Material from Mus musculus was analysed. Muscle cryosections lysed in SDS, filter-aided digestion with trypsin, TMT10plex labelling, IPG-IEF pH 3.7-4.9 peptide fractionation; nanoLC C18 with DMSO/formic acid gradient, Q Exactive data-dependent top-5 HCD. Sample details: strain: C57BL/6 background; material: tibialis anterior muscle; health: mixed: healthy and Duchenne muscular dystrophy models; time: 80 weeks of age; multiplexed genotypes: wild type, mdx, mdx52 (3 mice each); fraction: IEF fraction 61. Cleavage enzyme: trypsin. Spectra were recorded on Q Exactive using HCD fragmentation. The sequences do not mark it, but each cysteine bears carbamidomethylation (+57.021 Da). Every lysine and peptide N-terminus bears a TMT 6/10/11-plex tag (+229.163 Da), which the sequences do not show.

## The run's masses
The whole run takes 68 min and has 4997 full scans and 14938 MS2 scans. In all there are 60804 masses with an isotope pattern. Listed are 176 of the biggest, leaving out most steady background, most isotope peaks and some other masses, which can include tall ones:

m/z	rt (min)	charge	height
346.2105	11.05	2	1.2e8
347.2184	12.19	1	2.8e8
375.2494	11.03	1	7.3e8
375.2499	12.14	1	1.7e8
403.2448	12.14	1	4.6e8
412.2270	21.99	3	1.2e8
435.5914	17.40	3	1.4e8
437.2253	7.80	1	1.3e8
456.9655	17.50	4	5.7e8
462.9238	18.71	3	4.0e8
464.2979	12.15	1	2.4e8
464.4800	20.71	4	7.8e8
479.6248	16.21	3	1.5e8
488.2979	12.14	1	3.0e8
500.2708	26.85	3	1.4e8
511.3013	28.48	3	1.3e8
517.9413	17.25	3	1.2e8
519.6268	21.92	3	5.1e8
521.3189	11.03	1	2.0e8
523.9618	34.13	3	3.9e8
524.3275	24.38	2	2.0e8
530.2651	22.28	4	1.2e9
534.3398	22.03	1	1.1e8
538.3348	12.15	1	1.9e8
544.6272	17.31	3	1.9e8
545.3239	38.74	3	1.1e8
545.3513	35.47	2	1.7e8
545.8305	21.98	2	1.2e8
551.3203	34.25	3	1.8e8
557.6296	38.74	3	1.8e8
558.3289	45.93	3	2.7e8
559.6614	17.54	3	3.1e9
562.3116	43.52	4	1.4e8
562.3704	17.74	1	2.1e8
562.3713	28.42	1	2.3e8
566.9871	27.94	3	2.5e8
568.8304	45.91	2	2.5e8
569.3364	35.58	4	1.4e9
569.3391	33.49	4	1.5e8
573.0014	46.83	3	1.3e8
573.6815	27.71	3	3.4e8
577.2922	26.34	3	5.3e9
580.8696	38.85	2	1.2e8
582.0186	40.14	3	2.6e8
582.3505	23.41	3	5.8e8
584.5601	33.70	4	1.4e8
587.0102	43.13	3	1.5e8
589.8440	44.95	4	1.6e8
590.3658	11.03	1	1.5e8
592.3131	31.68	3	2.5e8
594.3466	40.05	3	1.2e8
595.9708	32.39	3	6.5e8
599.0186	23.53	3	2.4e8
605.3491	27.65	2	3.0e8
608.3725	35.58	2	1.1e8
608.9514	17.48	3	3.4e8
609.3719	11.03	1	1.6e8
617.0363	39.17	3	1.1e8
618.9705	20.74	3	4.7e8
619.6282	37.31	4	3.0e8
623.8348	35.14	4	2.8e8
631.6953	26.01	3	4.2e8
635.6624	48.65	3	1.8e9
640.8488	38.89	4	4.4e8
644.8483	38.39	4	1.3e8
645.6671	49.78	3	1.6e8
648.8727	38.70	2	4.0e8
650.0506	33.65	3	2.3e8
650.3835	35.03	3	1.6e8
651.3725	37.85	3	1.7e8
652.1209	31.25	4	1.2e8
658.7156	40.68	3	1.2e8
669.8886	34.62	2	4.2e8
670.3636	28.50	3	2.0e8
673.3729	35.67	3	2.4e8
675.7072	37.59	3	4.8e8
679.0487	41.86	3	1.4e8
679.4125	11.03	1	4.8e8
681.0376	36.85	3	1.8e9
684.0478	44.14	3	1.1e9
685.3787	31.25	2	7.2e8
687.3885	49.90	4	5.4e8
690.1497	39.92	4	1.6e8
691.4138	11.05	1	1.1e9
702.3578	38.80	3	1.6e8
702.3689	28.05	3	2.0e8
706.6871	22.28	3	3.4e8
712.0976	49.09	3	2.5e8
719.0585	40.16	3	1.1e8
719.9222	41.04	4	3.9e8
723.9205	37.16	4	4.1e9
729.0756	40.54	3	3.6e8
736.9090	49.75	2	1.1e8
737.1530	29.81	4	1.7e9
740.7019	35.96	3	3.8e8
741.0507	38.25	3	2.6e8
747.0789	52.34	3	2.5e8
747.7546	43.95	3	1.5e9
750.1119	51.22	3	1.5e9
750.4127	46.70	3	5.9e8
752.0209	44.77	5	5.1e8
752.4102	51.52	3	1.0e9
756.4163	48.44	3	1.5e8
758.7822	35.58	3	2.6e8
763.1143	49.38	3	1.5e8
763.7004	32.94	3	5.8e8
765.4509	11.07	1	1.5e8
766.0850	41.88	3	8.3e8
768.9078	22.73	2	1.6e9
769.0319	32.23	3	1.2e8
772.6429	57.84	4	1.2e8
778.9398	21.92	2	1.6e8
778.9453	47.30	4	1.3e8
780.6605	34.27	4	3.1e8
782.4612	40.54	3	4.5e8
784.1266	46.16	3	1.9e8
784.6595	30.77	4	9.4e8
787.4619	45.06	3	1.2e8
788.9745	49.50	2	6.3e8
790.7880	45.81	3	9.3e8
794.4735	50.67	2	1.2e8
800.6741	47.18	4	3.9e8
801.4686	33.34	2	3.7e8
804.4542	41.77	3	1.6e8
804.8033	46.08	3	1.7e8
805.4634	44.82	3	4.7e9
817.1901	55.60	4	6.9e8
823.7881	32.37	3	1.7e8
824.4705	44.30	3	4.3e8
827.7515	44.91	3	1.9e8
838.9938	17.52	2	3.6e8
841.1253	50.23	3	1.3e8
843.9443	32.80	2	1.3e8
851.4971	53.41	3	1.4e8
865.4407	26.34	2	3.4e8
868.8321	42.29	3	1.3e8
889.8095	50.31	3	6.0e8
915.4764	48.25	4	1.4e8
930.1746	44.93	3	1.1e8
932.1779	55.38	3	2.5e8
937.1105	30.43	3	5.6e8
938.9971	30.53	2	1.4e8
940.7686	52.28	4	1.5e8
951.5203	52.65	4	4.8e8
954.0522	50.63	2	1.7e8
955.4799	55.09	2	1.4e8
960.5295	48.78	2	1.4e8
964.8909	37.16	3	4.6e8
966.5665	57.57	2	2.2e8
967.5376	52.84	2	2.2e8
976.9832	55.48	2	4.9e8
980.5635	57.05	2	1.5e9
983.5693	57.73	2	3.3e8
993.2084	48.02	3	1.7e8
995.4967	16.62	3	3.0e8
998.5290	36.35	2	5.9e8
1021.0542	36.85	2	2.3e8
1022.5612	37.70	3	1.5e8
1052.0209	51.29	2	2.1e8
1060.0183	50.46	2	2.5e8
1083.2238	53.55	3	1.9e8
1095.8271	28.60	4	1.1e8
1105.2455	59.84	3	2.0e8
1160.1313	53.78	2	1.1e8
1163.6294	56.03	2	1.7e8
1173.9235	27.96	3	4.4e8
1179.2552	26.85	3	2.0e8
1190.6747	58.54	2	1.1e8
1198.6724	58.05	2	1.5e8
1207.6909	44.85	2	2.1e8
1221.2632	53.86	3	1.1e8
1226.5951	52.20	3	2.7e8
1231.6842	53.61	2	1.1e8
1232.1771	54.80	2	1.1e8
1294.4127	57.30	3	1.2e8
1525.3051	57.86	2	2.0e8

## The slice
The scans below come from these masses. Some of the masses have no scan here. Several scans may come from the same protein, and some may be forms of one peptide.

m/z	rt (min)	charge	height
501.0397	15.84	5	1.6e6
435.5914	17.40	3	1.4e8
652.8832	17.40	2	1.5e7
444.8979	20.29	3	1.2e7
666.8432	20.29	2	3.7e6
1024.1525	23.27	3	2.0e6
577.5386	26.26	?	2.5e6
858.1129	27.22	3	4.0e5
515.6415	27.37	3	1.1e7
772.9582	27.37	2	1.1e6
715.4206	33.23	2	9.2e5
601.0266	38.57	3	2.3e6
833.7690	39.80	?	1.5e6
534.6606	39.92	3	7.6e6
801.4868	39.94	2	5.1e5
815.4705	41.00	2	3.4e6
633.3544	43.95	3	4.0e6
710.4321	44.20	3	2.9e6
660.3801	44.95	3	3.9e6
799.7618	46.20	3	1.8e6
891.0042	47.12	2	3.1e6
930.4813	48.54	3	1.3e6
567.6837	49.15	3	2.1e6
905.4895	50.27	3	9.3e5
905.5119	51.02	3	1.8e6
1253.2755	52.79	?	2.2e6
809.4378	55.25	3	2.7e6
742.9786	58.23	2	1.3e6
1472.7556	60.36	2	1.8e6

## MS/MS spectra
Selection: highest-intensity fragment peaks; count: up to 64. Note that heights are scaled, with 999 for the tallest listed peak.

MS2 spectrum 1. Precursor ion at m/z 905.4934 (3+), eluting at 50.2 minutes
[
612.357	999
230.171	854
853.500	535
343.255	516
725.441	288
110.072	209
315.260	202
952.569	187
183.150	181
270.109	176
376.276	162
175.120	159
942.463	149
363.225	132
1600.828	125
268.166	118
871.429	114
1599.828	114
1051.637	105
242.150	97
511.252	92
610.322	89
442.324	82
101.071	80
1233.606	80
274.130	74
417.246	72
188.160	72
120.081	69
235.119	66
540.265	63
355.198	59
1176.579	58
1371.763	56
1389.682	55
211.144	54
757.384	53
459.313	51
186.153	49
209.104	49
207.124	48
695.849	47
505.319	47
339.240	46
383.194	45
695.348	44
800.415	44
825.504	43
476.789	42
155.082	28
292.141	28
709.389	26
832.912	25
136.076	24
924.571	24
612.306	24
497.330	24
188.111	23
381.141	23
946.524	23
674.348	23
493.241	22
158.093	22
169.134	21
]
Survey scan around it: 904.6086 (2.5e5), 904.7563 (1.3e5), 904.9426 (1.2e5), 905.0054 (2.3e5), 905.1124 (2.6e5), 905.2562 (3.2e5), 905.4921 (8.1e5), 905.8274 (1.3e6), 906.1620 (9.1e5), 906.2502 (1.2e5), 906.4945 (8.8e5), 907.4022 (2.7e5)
Fragment assignments: 175.12 y1 +R, 417.25 y3 +LE, 674.35 y5 +QE, 343.26 b1 +L, 497.33 b3 +PG, 612.36 b4 +D, 725.44 b5 +I, 853.50 b6 +Q, 952.57 b7 +V, 1051.64 b8 +V, 158.09 y1-NH3, 757.38 y6-CH4SO, 871.43 y7-CH4SO, 942.46 y8-CH4SO, 1176.58 y10-CH4SO, 1233.61 y11-CH4SO, 1389.68 y13-CH4SO, 1599.83 y15-CH4SO, 315.26 a1, 825.50 a6, 924.57 a7, 155.08 int. PG, 183.15 int. PI-CO, 207.12 int. PH-CO, 209.10 int. HA, 211.14 int. PI, 235.12 int. PH, 242.15 int. IQ, 268.17 int. PIG, 270.11 int. PGD, 292.14 int. GPH, 383.19 int. PGDI, 511.25 int. PGDIQ, 610.32 int. PGDIQV, 101.07 Imm-Q, 110.07 Imm-H, 230.17 cleaved tag, 1600.83 y15-CH4SO+i
Possible peptides:
1) LPGDIQVVPIGVGPHANM[+15.9949]QELER (confidence 90%)

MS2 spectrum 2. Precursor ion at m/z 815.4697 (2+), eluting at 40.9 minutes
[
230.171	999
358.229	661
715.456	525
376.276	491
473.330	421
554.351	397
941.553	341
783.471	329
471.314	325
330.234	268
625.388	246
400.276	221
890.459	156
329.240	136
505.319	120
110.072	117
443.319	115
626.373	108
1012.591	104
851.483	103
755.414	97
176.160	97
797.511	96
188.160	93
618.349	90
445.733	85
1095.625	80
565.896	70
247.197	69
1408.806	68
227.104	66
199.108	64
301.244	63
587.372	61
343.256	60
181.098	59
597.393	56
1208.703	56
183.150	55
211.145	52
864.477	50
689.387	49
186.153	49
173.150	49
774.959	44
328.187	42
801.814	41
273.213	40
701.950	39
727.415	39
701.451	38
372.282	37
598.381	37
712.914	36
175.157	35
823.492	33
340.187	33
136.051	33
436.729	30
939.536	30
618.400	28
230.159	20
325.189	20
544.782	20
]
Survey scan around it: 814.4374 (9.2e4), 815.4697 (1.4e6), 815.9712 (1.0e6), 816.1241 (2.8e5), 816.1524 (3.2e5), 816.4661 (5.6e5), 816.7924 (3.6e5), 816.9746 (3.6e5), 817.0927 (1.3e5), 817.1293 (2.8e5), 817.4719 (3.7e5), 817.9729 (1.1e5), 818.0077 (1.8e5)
Fragment assignments: 376.28 y1 +K, 505.32 y2 +E, 618.40 y3 +L, 715.46 y4 +P, 941.55 y6 +PE, 1012.59 y7 +A, 358.23 b1 +Q, 471.31 b2 +L, 618.35 b3 +M[+15.9949], 689.39 b4 +A, 1095.63 y8-CH4SO, 1208.70 y9-CH4SO, 554.35 b3-CH4SO, 625.39 b4-CH4SO, 851.48 b6-CH4SO, 330.23 a1, 443.32 a2, 783.47 parent-CH4SO²⁺, 340.19 int. EPL, 230.17 cleaved tag
Possible peptides:
1) QLM[+15.9949]APEPLEK (confidence 99%)

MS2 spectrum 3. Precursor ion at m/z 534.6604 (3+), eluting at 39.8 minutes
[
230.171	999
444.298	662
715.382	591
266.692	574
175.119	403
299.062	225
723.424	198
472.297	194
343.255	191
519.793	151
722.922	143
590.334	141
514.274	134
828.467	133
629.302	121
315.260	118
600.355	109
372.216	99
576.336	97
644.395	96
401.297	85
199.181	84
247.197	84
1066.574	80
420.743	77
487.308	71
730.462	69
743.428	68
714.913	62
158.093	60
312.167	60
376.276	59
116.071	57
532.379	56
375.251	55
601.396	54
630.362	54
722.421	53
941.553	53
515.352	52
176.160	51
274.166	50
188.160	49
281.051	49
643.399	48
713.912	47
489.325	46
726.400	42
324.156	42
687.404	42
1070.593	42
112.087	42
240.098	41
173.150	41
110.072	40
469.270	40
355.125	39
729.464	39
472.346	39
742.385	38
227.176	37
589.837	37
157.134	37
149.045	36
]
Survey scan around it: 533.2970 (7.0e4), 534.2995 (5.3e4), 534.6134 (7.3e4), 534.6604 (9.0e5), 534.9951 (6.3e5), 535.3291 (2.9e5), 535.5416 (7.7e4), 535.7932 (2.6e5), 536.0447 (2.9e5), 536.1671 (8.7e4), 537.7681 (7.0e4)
Fragment assignments: 175.12 y1 +R, 532.38 y2 +K, 266.69 y2²⁺, 444.30 y5²⁺ +LLE, 630.36 y8²⁺ +EQD, 343.26 b1 +I, 472.30 b2 +E, 600.36 b3 +Q, 715.38 b4 +D, 828.47 b5 +L, 941.55 b6 +L, 1070.59 b7 +E, 158.09 y1-NH3, 515.35 y2-NH3, 644.40 y3-NH3, 315.26 a1, 199.18 int. LL-CO, 227.18 int. LL, 487.31 int. EK, 112.09 Imm-R-NH3, 230.17 cleaved tag
Possible peptides:
1) IEQDLLEKR (confidence 99%)

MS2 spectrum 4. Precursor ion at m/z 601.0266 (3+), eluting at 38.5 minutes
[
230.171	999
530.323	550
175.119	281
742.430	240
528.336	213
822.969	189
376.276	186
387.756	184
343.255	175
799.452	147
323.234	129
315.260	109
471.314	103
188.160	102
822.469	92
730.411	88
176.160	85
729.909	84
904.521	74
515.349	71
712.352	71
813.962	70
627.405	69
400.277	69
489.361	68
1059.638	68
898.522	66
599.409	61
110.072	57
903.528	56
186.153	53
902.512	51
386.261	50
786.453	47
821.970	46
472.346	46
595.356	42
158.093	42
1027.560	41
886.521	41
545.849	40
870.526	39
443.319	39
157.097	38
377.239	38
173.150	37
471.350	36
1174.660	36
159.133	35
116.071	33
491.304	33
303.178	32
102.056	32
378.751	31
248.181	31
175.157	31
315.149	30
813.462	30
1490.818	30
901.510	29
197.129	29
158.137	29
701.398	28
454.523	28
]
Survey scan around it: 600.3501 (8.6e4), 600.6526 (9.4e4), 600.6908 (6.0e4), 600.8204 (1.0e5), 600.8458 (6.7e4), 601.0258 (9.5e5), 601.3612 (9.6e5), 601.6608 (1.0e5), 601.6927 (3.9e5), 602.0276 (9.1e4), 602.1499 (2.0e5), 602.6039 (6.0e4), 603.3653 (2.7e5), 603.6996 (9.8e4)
Fragment assignments: 175.12 y1 +R, 323.23 y3²⁺ +IK, 387.76 y4²⁺ +E, 1059.64 y7 +GVE, 530.32 y7²⁺, 1174.66 y8 +D, 701.40 y11²⁺ +AGV, 729.91 y12²⁺ +G, 343.26 b1 +L, 400.28 b2 +G, 471.31 b3 +A, 528.34 b4 +G, 627.41 b5 +V, 742.43 b6 +D, 799.45 b7 +G, 898.52 b8 +V, 1027.56 b9 +E, 158.09 y1-NH3, 515.35 y2-NH3, 378.75 y4-H2O²⁺, 886.52 y5-NH3, 315.26 a1, 443.32 a3, 599.41 a5, 870.53 a8, 157.10 int. GV, 471.35 int. IK, 102.06 Imm-E, 230.17 cleaved tag, 730.41 y12²⁺+i
Possible peptides:
1) LGAGVDGVEEIKR (confidence 99%)

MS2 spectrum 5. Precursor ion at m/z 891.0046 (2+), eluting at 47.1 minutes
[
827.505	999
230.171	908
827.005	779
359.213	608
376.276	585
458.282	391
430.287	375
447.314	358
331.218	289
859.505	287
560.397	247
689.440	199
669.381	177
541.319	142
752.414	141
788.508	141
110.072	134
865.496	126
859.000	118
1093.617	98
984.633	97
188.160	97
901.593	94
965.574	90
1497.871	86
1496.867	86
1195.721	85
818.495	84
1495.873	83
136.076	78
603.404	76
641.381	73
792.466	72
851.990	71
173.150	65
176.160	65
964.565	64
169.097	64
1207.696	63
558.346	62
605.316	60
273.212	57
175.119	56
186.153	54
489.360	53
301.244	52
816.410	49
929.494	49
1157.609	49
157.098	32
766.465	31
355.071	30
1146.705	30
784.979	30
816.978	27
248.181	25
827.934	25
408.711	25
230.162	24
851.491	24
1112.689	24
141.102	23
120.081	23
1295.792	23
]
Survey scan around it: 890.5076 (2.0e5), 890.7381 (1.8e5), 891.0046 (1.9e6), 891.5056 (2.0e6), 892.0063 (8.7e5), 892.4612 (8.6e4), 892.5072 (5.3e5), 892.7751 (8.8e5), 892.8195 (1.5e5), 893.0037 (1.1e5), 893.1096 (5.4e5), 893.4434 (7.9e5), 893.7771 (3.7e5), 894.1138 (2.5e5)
Fragment assignments: 376.28 y1 +K, 447.31 y2 +A, 560.40 y3 +L, 689.44 y4 +E, 788.51 y5 +V, 901.59 y6 +L, 359.21 b1 +E, 458.28 b2 +V, 605.32 b3 +M[+15.9949], 984.63 y7-CH4SO, 1112.69 y8-CH4SO, 541.32 b3-CH4SO, 669.38 b4-CH4SO, 816.41 b5-CH4SO, 929.49 b6-CH4SO, 1157.61 b8-CH4SO, 331.22 a1, 430.29 a2, 859.00 parent-CH4SO²⁺, 230.17 cleaved tag
Possible peptides:
1) EVM[+15.9949]QM[+15.9949]LVELAK (confidence 99%)

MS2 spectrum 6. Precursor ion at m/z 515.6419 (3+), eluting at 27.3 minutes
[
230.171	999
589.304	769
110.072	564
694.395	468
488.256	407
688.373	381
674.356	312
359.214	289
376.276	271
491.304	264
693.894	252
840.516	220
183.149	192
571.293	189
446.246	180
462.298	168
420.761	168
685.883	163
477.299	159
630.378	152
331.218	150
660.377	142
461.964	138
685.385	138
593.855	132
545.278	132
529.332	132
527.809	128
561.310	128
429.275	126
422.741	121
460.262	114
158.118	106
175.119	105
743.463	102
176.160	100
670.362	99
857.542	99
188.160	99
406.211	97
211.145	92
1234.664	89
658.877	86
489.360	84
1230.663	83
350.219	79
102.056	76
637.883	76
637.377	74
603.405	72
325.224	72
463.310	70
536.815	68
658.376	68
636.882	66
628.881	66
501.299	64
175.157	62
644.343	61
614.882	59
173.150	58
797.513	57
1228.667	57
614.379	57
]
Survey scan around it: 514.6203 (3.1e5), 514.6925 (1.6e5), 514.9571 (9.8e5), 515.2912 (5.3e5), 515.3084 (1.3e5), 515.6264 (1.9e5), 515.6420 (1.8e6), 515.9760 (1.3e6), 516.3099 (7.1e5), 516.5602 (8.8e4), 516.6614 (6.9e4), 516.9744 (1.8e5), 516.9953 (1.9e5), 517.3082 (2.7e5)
Fragment assignments: 491.30 y2 +KD, 857.54 y5 +PLR, 429.28 y5²⁺, 529.33 y7²⁺ +TV, 593.86 y8²⁺ +E, 359.21 b1 +E, 488.26 b2 +E, 589.30 b3 +T, 688.37 b4 +V, 527.81 b7²⁺ +PLR, 630.38 y3-NH3, 743.46 y4-NH3, 840.52 y5-NH3, 420.76 y5-NH3²⁺, 571.29 b3-H2O, 670.36 b4-H2O, 331.22 a1, 460.26 a2, 561.31 a3, 660.38 a4, 102.06 Imm-E, 230.17 cleaved tag
Possible peptides:
1) EETVPLRKD (confidence 99%)

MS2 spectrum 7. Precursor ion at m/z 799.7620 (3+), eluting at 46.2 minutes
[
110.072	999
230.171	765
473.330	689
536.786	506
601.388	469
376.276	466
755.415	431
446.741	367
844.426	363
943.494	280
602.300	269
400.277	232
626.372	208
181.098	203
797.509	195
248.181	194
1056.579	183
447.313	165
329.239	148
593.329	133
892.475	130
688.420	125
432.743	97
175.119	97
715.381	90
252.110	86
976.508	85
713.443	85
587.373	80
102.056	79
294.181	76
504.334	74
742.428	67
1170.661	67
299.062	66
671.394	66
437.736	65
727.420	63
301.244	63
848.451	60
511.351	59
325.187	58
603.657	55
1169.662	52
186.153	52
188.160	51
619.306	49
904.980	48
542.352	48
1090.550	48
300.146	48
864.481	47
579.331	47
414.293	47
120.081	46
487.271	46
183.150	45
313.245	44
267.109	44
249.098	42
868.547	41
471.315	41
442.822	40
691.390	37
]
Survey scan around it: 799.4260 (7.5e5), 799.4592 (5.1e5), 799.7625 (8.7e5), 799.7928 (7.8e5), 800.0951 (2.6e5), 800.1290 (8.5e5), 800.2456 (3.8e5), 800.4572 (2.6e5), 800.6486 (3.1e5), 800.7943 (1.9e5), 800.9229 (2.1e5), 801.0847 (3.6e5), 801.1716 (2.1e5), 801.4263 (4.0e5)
Fragment assignments: 376.28 y1 +K, 447.31 y2 +A, 504.33 y3 +G, 601.39 y4 +P, 688.42 y5 +S, 848.45 y6 +C, 976.51 y8 +GA, 1090.55 y9 +N, 487.27 b2 +EQ, 602.30 b3 +D, 715.38 b4 +L, 844.43 b5 +E, 943.49 b6 +V, 1056.58 b7 +L, 1169.66 b8 +L, 671.39 y5-NH3, 102.06 Imm-E, 110.07 Imm-H, 230.17 cleaved tag, 1170.66 b8+i
Possible peptides:
1) EQDLEVLLHNGACSPGAK picked at isotope +1 (confidence 99%)

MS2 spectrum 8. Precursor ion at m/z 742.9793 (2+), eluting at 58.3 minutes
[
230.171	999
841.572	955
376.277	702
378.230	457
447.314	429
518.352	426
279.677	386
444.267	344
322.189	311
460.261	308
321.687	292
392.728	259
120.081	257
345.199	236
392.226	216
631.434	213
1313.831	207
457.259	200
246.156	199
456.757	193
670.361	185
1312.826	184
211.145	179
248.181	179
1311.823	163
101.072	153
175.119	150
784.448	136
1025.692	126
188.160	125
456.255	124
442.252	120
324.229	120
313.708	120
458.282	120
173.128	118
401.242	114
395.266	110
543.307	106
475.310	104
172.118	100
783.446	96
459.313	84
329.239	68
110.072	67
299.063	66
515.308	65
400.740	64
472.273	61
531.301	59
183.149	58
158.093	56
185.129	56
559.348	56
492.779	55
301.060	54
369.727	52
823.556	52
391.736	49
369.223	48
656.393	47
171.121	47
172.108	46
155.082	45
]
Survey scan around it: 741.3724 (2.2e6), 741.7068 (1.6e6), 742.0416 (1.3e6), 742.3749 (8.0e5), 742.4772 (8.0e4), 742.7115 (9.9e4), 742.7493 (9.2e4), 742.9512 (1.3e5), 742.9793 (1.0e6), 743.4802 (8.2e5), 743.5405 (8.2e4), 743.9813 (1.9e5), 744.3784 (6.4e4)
Fragment assignments: nothing assigned
Possible peptides: not identified

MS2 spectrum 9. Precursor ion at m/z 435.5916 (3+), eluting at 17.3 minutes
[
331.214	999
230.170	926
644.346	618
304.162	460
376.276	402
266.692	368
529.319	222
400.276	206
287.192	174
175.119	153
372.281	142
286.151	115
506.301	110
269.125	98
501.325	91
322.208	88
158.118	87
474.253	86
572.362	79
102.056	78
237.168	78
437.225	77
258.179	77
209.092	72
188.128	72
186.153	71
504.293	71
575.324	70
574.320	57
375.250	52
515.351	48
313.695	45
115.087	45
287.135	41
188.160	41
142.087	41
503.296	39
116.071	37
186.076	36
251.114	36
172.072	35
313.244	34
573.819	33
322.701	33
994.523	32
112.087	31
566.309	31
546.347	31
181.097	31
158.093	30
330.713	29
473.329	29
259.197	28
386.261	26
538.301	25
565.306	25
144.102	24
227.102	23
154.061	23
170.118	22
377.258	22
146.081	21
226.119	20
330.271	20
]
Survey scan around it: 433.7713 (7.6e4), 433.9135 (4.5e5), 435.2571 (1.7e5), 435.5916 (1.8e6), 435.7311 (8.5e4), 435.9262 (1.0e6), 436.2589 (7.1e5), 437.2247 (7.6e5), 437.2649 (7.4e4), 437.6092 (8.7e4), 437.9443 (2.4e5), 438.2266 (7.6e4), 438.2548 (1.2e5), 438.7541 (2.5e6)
Fragment assignments: 376.28 y1 +K, 266.69 y2²⁺ +R, 331.21 y3²⁺ +E, 287.19 b1 +G, 400.28 b2 +L, 529.32 b3 +E, 644.35 b4 +D, 515.35 y2-NH3, 258.18 y2-NH3²⁺, 322.21 y3-H2O²⁺, 322.70 y3-NH3²⁺, 259.20 a1, 372.28 a2, 501.33 a3, 286.15 int. ER, 102.06 Imm-E, 112.09 Imm-R-NH3, 230.17 cleaved tag
Possible peptides:
1) GLEDERK (confidence 99%)

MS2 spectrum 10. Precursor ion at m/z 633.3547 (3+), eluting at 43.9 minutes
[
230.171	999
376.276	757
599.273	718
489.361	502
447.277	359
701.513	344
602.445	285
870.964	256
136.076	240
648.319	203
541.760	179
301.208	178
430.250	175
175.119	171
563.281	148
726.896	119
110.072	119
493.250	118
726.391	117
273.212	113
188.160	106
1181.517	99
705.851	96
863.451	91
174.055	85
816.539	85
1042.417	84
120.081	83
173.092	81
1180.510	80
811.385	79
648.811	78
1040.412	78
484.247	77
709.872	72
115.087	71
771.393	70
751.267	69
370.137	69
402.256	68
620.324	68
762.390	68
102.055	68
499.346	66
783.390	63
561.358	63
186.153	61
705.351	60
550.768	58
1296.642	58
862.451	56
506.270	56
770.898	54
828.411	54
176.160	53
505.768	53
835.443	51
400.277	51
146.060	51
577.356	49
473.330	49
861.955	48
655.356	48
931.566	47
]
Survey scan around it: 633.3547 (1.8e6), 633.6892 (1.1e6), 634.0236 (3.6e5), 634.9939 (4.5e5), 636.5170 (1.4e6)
Fragment assignments: 376.28 y1 +K, 489.36 y2 +L, 602.45 y3 +L, 701.51 y4 +V, 816.54 y5 +D, 931.57 y6 +D, 301.21 b1 +A, 430.25 b2 +E, 648.32 b3 +W[+31.9898], 811.39 b4 +Y, 484.25 b5²⁺ +R, 541.76 b6²⁺ +D, 599.27 b7²⁺ +D, 648.81 b8²⁺ +V, 705.35 b9²⁺ +L, 726.39 y9-NH3²⁺, 1180.51 b7-NH3, 273.21 a1, 402.26 a2, 620.32 a3, 783.39 a4, 102.06 Imm-E, 136.08 Imm-Y, 230.17 cleaved tag, 705.85 b9²⁺+i, 726.90 y9-NH3²⁺+i, 1181.52 b7-NH3+i
Possible peptides:
1) AEW[+31.9898]YRDDVLLK (confidence 90%)

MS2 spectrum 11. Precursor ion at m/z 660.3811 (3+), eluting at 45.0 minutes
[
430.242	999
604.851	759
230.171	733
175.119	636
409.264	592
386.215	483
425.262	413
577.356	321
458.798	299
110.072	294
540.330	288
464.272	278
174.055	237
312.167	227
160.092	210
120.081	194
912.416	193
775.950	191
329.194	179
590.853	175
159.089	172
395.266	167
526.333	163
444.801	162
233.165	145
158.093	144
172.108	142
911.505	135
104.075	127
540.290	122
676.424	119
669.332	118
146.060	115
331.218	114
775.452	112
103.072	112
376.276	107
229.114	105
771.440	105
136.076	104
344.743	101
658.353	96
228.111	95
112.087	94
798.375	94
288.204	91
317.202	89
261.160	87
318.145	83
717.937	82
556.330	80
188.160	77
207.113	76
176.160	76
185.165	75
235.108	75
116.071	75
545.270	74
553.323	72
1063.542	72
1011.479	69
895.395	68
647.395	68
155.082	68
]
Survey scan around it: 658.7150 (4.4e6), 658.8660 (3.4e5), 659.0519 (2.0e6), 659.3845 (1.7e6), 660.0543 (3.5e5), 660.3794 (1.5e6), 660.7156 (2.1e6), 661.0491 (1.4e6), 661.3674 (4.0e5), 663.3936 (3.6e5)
Fragment assignments: 175.12 y1 +R, 329.19 y3 +PG, 430.24 y4 +T, 545.27 y5 +D, 658.35 y6 +L, 771.44 y7 +L, 1063.54 y9 +YE, 331.22 b1 +T, 344.74 b2²⁺ +K, 409.26 b3²⁺ +E, 458.80 b4²⁺ +V, 540.33 b5²⁺ +Y, 604.85 b6²⁺ +E, 717.94 b8²⁺ +LL, 775.45 b9²⁺ +D, 158.09 y1-NH3, 312.17 y3-NH3, 207.11 y4-NH3²⁺, 155.08 int. PG, 112.09 Imm-R-NH3, 136.08 Imm-Y, 230.17 cleaved tag, 775.95 b9²⁺+i
Possible peptides:
1) TKEVYELLDTPGR (confidence 99%)

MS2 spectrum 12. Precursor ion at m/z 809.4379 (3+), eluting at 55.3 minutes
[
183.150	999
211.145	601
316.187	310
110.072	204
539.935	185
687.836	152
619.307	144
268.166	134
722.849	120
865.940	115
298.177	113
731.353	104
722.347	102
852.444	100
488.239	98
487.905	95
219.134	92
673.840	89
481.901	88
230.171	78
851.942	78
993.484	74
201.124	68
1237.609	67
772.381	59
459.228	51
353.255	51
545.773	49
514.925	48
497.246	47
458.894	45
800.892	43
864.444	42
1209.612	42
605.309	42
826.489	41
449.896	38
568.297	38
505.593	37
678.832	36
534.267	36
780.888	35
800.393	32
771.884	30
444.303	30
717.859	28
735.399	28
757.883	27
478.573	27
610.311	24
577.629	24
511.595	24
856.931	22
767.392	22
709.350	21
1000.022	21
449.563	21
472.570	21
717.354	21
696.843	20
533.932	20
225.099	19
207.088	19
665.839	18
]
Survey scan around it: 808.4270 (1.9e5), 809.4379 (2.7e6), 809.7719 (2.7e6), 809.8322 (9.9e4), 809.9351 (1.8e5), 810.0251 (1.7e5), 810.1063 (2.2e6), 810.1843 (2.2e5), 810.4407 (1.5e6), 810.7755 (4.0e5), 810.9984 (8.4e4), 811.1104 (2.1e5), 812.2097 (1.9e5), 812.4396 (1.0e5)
Fragment assignments: 219.13 y2 +LS, 316.19 y3 +P, 735.40 b4, 864.44 b5 +E, 993.48 b6 +E, 497.25 b6²⁺, 545.77 b7²⁺ +P, 1237.61 b8 +F, 619.31 b8²⁺, 687.84 b9²⁺ +H, 731.35 b10²⁺ +S, 780.89 b11²⁺ +V, 865.94 b13²⁺ +GL, 201.12 y2-H2O, 298.18 y3-H2O, 488.24 b6-H2O²⁺, 678.83 b9-H2O²⁺, 722.35 b10-H2O²⁺, 771.88 b11-H2O²⁺, 772.38 b11-NH3²⁺, 800.39 b12-H2O²⁺, 800.89 b12-NH3²⁺, 856.93 b13-H2O²⁺, 1209.61 a8, 183.15 int. LP-CO, 207.09 int. HS-H2O, 211.15 int. LP, 225.10 int. HS, 268.17 int. GLP, 110.07 Imm-H, 230.17 cleaved tag, 722.85 b10-H2O²⁺+i
Possible peptides:
1) YRGEEEPFHSVGLPIGLPLS (confidence 99%)

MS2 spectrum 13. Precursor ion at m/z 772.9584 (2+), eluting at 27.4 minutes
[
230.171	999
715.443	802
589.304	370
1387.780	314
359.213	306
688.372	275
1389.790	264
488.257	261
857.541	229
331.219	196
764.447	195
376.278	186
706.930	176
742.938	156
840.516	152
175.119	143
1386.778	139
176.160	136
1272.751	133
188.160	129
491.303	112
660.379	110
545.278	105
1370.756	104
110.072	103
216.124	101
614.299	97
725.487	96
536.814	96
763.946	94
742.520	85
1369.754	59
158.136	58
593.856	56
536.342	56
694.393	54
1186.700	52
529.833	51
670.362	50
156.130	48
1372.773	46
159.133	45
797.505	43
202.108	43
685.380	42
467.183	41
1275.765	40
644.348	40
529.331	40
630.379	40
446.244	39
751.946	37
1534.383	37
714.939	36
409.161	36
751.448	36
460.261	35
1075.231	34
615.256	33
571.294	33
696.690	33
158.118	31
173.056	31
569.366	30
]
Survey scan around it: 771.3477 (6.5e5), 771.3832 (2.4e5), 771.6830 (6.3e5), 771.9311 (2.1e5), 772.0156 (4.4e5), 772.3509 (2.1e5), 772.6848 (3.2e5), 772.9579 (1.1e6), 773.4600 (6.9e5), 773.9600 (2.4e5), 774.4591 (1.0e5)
The same neutral mass as scan 6, in a different charge state and at about the same time. Recurring here: scan 6's b1, b2, b3, b4, y2, y5, y7²⁺ and y8²⁺.
Fragment assignments: 491.30 y2 +KD, 857.54 y5 +PLR, 529.33 y7²⁺ +TV, 1186.70 y8 +E, 593.86 y8²⁺, 359.21 b1 +E, 488.26 b2 +E, 589.30 b3 +T, 688.37 b4 +V, 630.38 y3-NH3, 840.52 y5-NH3, 571.29 b3-H2O, 670.36 b4-H2O, 331.22 a1, 460.26 a2, 660.38 a4, 763.95 parent-H2O²⁺, 764.45 parent-NH3²⁺, 230.17 cleaved tag, 529.83 y7²⁺+i
Possible peptides:
1) EETVPLRKD (confidence 95%)

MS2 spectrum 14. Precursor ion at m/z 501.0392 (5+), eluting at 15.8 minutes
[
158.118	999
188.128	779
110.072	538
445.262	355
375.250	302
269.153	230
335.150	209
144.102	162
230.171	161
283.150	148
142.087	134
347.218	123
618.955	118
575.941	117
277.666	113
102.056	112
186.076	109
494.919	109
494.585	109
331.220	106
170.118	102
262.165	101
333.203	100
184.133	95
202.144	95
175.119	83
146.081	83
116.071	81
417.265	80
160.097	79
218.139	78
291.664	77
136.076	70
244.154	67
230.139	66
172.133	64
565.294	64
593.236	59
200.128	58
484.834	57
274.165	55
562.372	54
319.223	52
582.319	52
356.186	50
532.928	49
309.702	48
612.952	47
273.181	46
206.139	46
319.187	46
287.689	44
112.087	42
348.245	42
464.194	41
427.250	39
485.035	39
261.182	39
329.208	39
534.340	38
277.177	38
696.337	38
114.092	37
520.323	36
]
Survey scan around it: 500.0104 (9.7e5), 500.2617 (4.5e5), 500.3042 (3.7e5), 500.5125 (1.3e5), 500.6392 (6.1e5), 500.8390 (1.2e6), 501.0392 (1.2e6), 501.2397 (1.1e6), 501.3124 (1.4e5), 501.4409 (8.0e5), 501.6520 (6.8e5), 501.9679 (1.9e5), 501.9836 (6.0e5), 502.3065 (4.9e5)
Fragment assignments: 175.12 y1 +R, 335.15 y2 +C, 464.19 y3 +E, 593.24 y4 +E, 331.22 b1 +T, 445.26 b2 +N, 582.32 b3 +H, 291.66 b3²⁺, 356.19 b4²⁺ +E, 427.25 b2-H2O, 565.29 b3-NH3, 283.15 b3-NH3²⁺, 417.27 a2, 102.06 Imm-E, 110.07 Imm-H, 112.09 Imm-R-NH3, 136.08 Imm-Y, 230.17 cleaved tag
Possible peptides:
1) TNHEEDKM[+15.9949]RYEEECR picked at isotope +1 (confidence 99%)

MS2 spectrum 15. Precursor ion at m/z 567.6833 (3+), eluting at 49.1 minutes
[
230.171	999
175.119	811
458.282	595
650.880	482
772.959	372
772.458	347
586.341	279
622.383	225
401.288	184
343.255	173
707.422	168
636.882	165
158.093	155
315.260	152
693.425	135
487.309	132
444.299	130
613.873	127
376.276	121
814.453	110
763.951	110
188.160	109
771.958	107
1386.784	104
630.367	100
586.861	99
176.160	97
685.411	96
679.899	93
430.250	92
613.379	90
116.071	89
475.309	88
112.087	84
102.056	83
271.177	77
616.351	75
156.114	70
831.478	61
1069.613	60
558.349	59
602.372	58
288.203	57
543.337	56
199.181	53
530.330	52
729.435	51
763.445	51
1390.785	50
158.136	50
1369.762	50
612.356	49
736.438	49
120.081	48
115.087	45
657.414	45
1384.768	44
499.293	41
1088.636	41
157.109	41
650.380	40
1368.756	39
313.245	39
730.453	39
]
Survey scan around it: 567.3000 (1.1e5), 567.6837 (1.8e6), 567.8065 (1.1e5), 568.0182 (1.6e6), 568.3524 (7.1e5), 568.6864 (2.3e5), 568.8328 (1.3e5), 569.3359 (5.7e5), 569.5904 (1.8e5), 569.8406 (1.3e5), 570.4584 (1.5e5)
Fragment assignments: 175.12 y1 +R, 288.20 y2 +L, 401.29 y3 +L, 530.33 y4 +E, 444.30 y5²⁺ +K, 558.35 y7²⁺ +VE, 622.38 y8²⁺ +Q, 679.90 y9²⁺ +D, 343.26 b1 +L, 458.28 b2 +D, 586.34 b3 +Q, 685.41 b4 +V, 814.45 b5 +E, 650.88 b7²⁺ +KE, 707.42 b8²⁺ +L, 157.11 y1-H2O, 158.09 y1-NH3, 271.18 y2-NH3, 613.38 y8-H2O²⁺, 613.87 y8-NH3²⁺, 315.26 a1, 657.41 a4, 487.31 int. EK, 616.35 int. EKE, 729.44 int. EKEL, 102.06 Imm-E, 112.09 Imm-R-NH3, 230.17 cleaved tag
Possible peptides:
1) LDQVEKELLR (confidence 99%)

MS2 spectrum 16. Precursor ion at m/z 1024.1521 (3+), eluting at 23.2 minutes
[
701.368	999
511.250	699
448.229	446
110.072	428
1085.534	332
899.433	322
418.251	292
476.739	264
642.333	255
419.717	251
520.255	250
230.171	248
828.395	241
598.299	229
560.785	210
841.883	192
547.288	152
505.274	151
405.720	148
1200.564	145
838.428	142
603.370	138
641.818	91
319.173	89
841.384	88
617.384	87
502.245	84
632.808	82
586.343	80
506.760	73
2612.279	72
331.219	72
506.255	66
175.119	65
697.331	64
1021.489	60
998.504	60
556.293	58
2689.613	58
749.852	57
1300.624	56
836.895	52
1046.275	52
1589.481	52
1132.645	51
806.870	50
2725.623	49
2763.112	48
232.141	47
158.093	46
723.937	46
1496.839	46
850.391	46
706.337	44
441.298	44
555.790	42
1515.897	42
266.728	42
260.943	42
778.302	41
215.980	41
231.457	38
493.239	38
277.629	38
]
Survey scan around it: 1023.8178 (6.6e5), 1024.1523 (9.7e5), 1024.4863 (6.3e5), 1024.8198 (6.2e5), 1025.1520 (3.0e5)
Fragment assignments: 175.12 y1 +R, 232.14 y2 +G, 319.17 y3 +S, 505.27 y5 +SV, 642.33 y6 +H, 828.40 y8 +GE, 899.43 y9 +A, 998.50 y10 +V, 1085.53 y11 +S, 1200.56 y12 +D, 331.22 b1 +T, 418.25 b2 +S, 586.34 b4 +PA, 701.37 b5 +D, 838.43 b6 +H, 419.72 b6²⁺, 448.23 b7²⁺ +G, 476.74 b8²⁺ +G, 520.26 b9²⁺ +S, 598.30 b11²⁺ +VG, 641.82 b12²⁺ +S, 706.34 b13²⁺ +E, 749.85 b14²⁺ +S, 806.87 b16²⁺ +GG, 850.39 b17²⁺ +S, 158.09 y1-NH3, 1021.49 b9-H2O, 511.25 b9-H2O²⁺, 560.79 b10-H2O²⁺, 632.81 b12-H2O²⁺, 697.33 b13-H2O²⁺, 841.38 b17-H2O²⁺, 110.07 Imm-H, 230.17 cleaved tag, 841.88 b17-H2O²⁺+i
Possible peptides:
1) TSPADHGGSVGSESGGSAVDSVAGEHSVSGR picked at isotope +1 (confidence 99%)

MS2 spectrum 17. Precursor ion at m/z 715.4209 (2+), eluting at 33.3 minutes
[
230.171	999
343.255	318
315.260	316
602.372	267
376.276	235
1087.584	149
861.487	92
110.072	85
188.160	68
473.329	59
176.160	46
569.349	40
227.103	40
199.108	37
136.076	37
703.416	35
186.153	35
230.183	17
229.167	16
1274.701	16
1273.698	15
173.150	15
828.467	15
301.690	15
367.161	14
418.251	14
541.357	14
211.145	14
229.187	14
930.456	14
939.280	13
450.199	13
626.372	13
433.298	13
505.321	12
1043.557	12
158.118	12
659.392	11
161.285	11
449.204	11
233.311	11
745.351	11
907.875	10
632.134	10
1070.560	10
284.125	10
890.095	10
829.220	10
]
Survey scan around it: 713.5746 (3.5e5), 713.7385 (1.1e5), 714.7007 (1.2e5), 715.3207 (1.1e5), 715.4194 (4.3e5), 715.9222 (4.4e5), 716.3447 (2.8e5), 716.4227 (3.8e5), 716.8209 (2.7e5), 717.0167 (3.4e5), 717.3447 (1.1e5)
Fragment assignments: 376.28 y1 +K, 505.32 y2 +E, 602.37 y3 +P, 703.42 y4 +T, 861.49 y6 +GT, 1087.58 y8 +PE, 343.26 b1 +L, 569.35 b3 +PE, 626.37 b4 +G, 828.47 b6 +TT, 1070.56 y8-NH3, 315.26 a1, 541.36 a3, 199.11 int. TP, 227.10 int. PE, 284.13 int. PEG, 230.17 cleaved tag
Possible peptides:
1) LPEGTTPEK (confidence 99%)

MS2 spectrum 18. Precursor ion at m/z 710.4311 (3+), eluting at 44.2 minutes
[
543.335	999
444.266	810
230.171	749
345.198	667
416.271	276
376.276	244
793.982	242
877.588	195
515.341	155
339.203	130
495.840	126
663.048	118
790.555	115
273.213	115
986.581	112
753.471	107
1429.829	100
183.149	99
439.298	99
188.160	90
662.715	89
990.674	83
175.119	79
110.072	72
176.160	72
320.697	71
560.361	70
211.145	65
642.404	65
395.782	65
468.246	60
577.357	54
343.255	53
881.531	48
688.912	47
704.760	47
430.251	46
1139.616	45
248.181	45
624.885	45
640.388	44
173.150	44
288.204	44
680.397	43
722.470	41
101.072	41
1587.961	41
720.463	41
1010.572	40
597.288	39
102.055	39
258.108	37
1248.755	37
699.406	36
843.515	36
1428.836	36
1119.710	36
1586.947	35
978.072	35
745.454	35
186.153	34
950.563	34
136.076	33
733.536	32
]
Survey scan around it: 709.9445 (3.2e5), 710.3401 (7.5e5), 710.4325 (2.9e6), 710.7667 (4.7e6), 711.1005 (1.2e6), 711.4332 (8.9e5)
Fragment assignments: 376.28 y1 +K, 733.54 y2 +K, 790.56 y3 +G, 395.78 y3²⁺, 877.59 y4 +S, 439.30 y4²⁺, 990.67 y5 +L, 495.84 y5²⁺, 1119.71 y6 +E, 560.36 y6²⁺, 1248.76 y7 +E, 624.89 y7²⁺, 688.91 y8²⁺ +Q, 745.45 y9²⁺ +L, 1586.95 y10 +P, 793.98 y10²⁺, 843.52 y11²⁺ +V, 345.20 b1 +D, 444.27 b2 +V, 543.34 b3 +V, 640.39 b4 +P, 753.47 b5 +L, 881.53 b6 +Q, 1010.57 b7 +E, 1139.62 b8 +E, 680.40 y8-NH3²⁺, 416.27 a2, 515.34 a3, 704.76 parent-NH3³⁺, 183.15 int. PL-CO, 211.15 int. PL, 258.11 int. QE, 339.20 int. PLQ, 468.25 int. PLQE, 597.29 int. PLQEE, 101.07 Imm-Q, 102.06 Imm-E, 230.17 cleaved tag, 1587.96 y10+i
Possible peptides:
1) DVVPLQEELSGKK (confidence 99%)

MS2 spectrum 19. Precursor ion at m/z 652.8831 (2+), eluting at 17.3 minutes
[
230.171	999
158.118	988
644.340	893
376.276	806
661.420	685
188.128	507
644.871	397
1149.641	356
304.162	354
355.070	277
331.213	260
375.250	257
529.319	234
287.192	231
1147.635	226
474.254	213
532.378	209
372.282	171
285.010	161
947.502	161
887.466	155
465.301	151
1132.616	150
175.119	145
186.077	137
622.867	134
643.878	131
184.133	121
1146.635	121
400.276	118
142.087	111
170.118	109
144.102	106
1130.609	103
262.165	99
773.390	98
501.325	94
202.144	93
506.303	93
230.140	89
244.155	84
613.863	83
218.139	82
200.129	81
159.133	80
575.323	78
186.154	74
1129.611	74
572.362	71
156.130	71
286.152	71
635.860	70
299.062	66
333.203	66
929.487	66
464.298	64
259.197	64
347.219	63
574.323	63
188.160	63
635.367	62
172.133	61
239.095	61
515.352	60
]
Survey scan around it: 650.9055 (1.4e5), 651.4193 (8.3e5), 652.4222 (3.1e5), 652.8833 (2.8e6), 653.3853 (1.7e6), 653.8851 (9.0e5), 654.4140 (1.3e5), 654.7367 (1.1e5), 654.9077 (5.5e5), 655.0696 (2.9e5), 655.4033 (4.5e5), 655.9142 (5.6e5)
The same neutral mass as scan 9, at another charge and at about the same time. Recurring here: that scan's b1, b2, b3, b4 and y1.
Fragment assignments: 376.28 y1 +K, 532.38 y2 +R, 661.42 y3 +E, 287.19 b1 +G, 400.28 b2 +L, 529.32 b3 +E, 644.34 b4 +D, 773.39 b5 +E, 929.49 b6 +R, 515.35 y2-NH3, 259.20 a1, 372.28 a2, 501.33 a3, 643.88 parent-H2O²⁺, 230.17 cleaved tag
Possible peptides:
1) GLEDERK (confidence 99%)

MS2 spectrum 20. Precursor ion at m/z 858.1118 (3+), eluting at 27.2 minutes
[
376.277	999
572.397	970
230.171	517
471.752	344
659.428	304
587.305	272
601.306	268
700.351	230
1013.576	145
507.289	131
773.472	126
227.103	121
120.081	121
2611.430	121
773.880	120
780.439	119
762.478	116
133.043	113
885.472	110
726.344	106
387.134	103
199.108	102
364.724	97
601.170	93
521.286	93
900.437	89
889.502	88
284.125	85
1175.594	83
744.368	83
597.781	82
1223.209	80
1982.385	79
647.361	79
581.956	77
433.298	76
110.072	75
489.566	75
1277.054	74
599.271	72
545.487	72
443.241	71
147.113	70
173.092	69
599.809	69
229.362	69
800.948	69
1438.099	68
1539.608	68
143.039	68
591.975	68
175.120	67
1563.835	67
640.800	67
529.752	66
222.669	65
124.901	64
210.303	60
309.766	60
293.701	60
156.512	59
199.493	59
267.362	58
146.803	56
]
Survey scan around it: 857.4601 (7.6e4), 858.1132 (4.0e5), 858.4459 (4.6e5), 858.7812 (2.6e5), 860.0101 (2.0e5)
Fragment assignments: 376.28 y1 +K, 572.40 y3 +PV, 659.43 y4 +S, 773.47 y5 +N, 885.47 b5, 443.24 b5²⁺, 471.75 b6²⁺ +G, 521.29 b7²⁺ +V, 601.31 b8²⁺ +C, 900.44 b14²⁺, 284.13 int. PEG, 387.13 int. CPE, 599.27 int. PEGSID, 133.04 Imm-C(cam), 230.17 cleaved tag
Possible peptides:
1) RNQQEGVCPEGSIDNSPVK (confidence 90%)

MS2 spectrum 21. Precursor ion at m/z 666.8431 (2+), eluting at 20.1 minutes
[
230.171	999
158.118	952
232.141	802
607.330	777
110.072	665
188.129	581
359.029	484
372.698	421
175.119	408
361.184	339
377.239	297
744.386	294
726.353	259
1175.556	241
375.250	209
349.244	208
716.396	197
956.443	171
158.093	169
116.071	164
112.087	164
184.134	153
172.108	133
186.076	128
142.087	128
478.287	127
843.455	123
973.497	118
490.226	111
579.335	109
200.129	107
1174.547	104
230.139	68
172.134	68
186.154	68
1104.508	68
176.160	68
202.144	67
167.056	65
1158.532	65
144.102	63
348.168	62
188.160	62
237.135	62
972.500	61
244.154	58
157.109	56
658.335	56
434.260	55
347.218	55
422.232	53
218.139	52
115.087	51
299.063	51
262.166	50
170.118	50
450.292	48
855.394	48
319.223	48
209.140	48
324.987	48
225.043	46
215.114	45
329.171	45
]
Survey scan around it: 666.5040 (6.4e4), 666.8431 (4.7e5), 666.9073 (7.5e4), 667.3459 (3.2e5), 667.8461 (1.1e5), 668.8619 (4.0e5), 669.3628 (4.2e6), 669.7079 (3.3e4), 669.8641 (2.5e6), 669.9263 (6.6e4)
Fragment assignments: 175.12 y1 +R, 232.14 y2 +G, 361.18 y3 +E, 490.23 y4 +E, 726.35 y6 +HV, 855.39 y7 +E, 956.44 y8 +T, 377.24 b1 +F, 478.29 b2 +T, 607.33 b3 +E, 744.39 b4 +H, 372.70 b4²⁺, 843.46 b5 +V, 422.23 b5²⁺, 972.50 b6 +E, 157.11 y1-H2O, 158.09 y1-NH3, 215.11 y2-NH3, 349.24 a1, 450.29 a2, 579.34 a3, 716.40 a4, 658.34 parent-NH3²⁺, 209.14 int. HV-CO, 237.14 int. HV, 110.07 Imm-H, 112.09 Imm-R-NH3, 230.17 cleaved tag
Possible peptides:
1) FTEHVEEGR (confidence 99%)

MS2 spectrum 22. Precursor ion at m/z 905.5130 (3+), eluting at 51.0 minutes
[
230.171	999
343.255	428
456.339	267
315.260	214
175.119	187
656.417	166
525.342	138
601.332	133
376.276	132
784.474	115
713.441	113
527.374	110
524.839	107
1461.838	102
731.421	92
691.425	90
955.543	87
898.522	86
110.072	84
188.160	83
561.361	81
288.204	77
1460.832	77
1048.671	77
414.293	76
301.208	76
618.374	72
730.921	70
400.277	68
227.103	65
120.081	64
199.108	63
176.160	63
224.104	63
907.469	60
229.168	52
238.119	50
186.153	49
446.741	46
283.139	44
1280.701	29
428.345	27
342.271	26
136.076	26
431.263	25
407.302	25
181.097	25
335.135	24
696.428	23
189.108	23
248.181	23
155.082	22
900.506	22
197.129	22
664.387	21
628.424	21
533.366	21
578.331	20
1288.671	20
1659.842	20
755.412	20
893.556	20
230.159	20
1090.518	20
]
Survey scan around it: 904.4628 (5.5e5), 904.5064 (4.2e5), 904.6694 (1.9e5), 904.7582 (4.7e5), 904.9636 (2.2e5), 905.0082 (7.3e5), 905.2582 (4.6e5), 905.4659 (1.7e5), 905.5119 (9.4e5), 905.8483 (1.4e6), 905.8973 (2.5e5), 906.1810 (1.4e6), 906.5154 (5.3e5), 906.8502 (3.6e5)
Fragment assignments: 175.12 y1 +R, 431.26 y3 +LE[+14.0157], 578.33 y4 +F, 1048.67 y6 +KI, 524.84 y6²⁺, 1460.83 y10, 730.92 y10²⁺, 343.26 b1 +I, 456.34 b2 +I, 527.37 b3 +A, 656.42 b4 +E, 713.44 b5 +G, 784.47 b6 +A, 898.52 b7 +N, 955.54 b8 +G, 315.26 a1, 428.35 a2, 628.42 a4, 155.08 int. GP, 181.10 int. PT-H2O, 199.11 int. PT, 227.10 int. PE, 120.08 Imm-F, 230.17 cleaved tag, 525.34 y6²⁺+i, 731.42 y10²⁺+i, 1461.84 y10+i
Possible peptides:
1) IIAEGANGPTTPEADKIFLE[+14.0157]R (confidence 85%)

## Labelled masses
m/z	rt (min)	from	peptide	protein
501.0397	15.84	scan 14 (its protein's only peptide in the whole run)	TNHEEDKM[+15.9949]RYEEECR picked at isotope +1	Nexn (rests on one peptide)
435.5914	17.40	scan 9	GLEDERK	Uqcrh
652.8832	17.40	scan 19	GLEDERK	Uqcrh
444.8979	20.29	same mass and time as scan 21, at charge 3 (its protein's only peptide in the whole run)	FTEHVEEGR	Fmo1 (rests on one peptide)
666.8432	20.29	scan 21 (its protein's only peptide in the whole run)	FTEHVEEGR	Fmo1 (rests on one peptide)
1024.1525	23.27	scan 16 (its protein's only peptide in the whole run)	TSPADHGGSVGSESGGSAVDSVAGEHSVSGR picked at isotope +1	Ubr4 (rests on one peptide)
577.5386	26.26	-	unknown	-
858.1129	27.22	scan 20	RNQQEGVCPEGSIDNSPVK	Tf
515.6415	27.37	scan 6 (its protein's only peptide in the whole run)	EETVPLRKD	Psmb1 (rests on one peptide)
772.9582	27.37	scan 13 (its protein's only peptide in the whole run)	EETVPLRKD	Psmb1 (rests on one peptide)
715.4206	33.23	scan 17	LPEGTTPEK	Tf
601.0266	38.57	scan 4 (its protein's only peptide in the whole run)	LGAGVDGVEEIKR	Rps6ka2 (rests on one peptide)
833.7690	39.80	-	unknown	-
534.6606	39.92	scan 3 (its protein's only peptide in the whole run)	IEQDLLEKR	Nexn (rests on one peptide)
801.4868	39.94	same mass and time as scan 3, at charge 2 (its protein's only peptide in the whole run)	IEQDLLEKR	Nexn (rests on one peptide)
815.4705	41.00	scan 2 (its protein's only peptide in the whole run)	QLM[+15.9949]APEPLEK	Cox19 (rests on one peptide)
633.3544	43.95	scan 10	AEW[+31.9898]YRDDVLLK	Myom2
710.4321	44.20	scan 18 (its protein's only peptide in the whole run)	DVVPLQEELSGKK	Fyco1 (rests on one peptide)
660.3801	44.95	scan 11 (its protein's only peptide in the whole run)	TKEVYELLDTPGR	Paics (rests on one peptide)
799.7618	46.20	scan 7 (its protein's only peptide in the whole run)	EQDLEVLLHNGACSPGAK picked at isotope +1	Vwf (rests on one peptide)
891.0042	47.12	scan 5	EVM[+15.9949]QM[+15.9949]LVELAK	Gpi
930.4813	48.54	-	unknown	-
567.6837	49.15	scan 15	LDQVEKELLR	Atp5po
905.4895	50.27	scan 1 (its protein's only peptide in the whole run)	LPGDIQVVPIGVGPHANM[+15.9949]QELER	Vwf (rests on one peptide)
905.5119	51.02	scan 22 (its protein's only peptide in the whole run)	IIAEGANGPTTPEADKIFLE[+14.0157]R	Glud1 (rests on one peptide)
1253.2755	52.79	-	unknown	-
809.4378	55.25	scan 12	YRGEEEPFHSVGLPIGLPLS	Myom2
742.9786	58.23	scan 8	unknown	-
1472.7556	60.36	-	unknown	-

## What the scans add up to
- Scans 1 and 7: 2 peptides of von Willebrand factor (Vwf, Q8CIZ8). These scans cover residues 1619-1641 and 1981-1998 of its 2813 residues.
- Scans 3 and 14: 2 peptides of Nexilin (Nexn, Q7TPW1). These scans cover residues 65-73 and 136-150 of its 607 residues.
- Scans 10 and 12: 2 peptides of Myomesin 2 (Myom2, Q14BI5). These scans cover residues 249-268 and 314-324 of its 1463 residues.
- Scans 17 and 20: 2 peptides of Serotransferrin (Tf, Q921I1). These scans cover residues 343-361 and 659-667 of its 697 residues.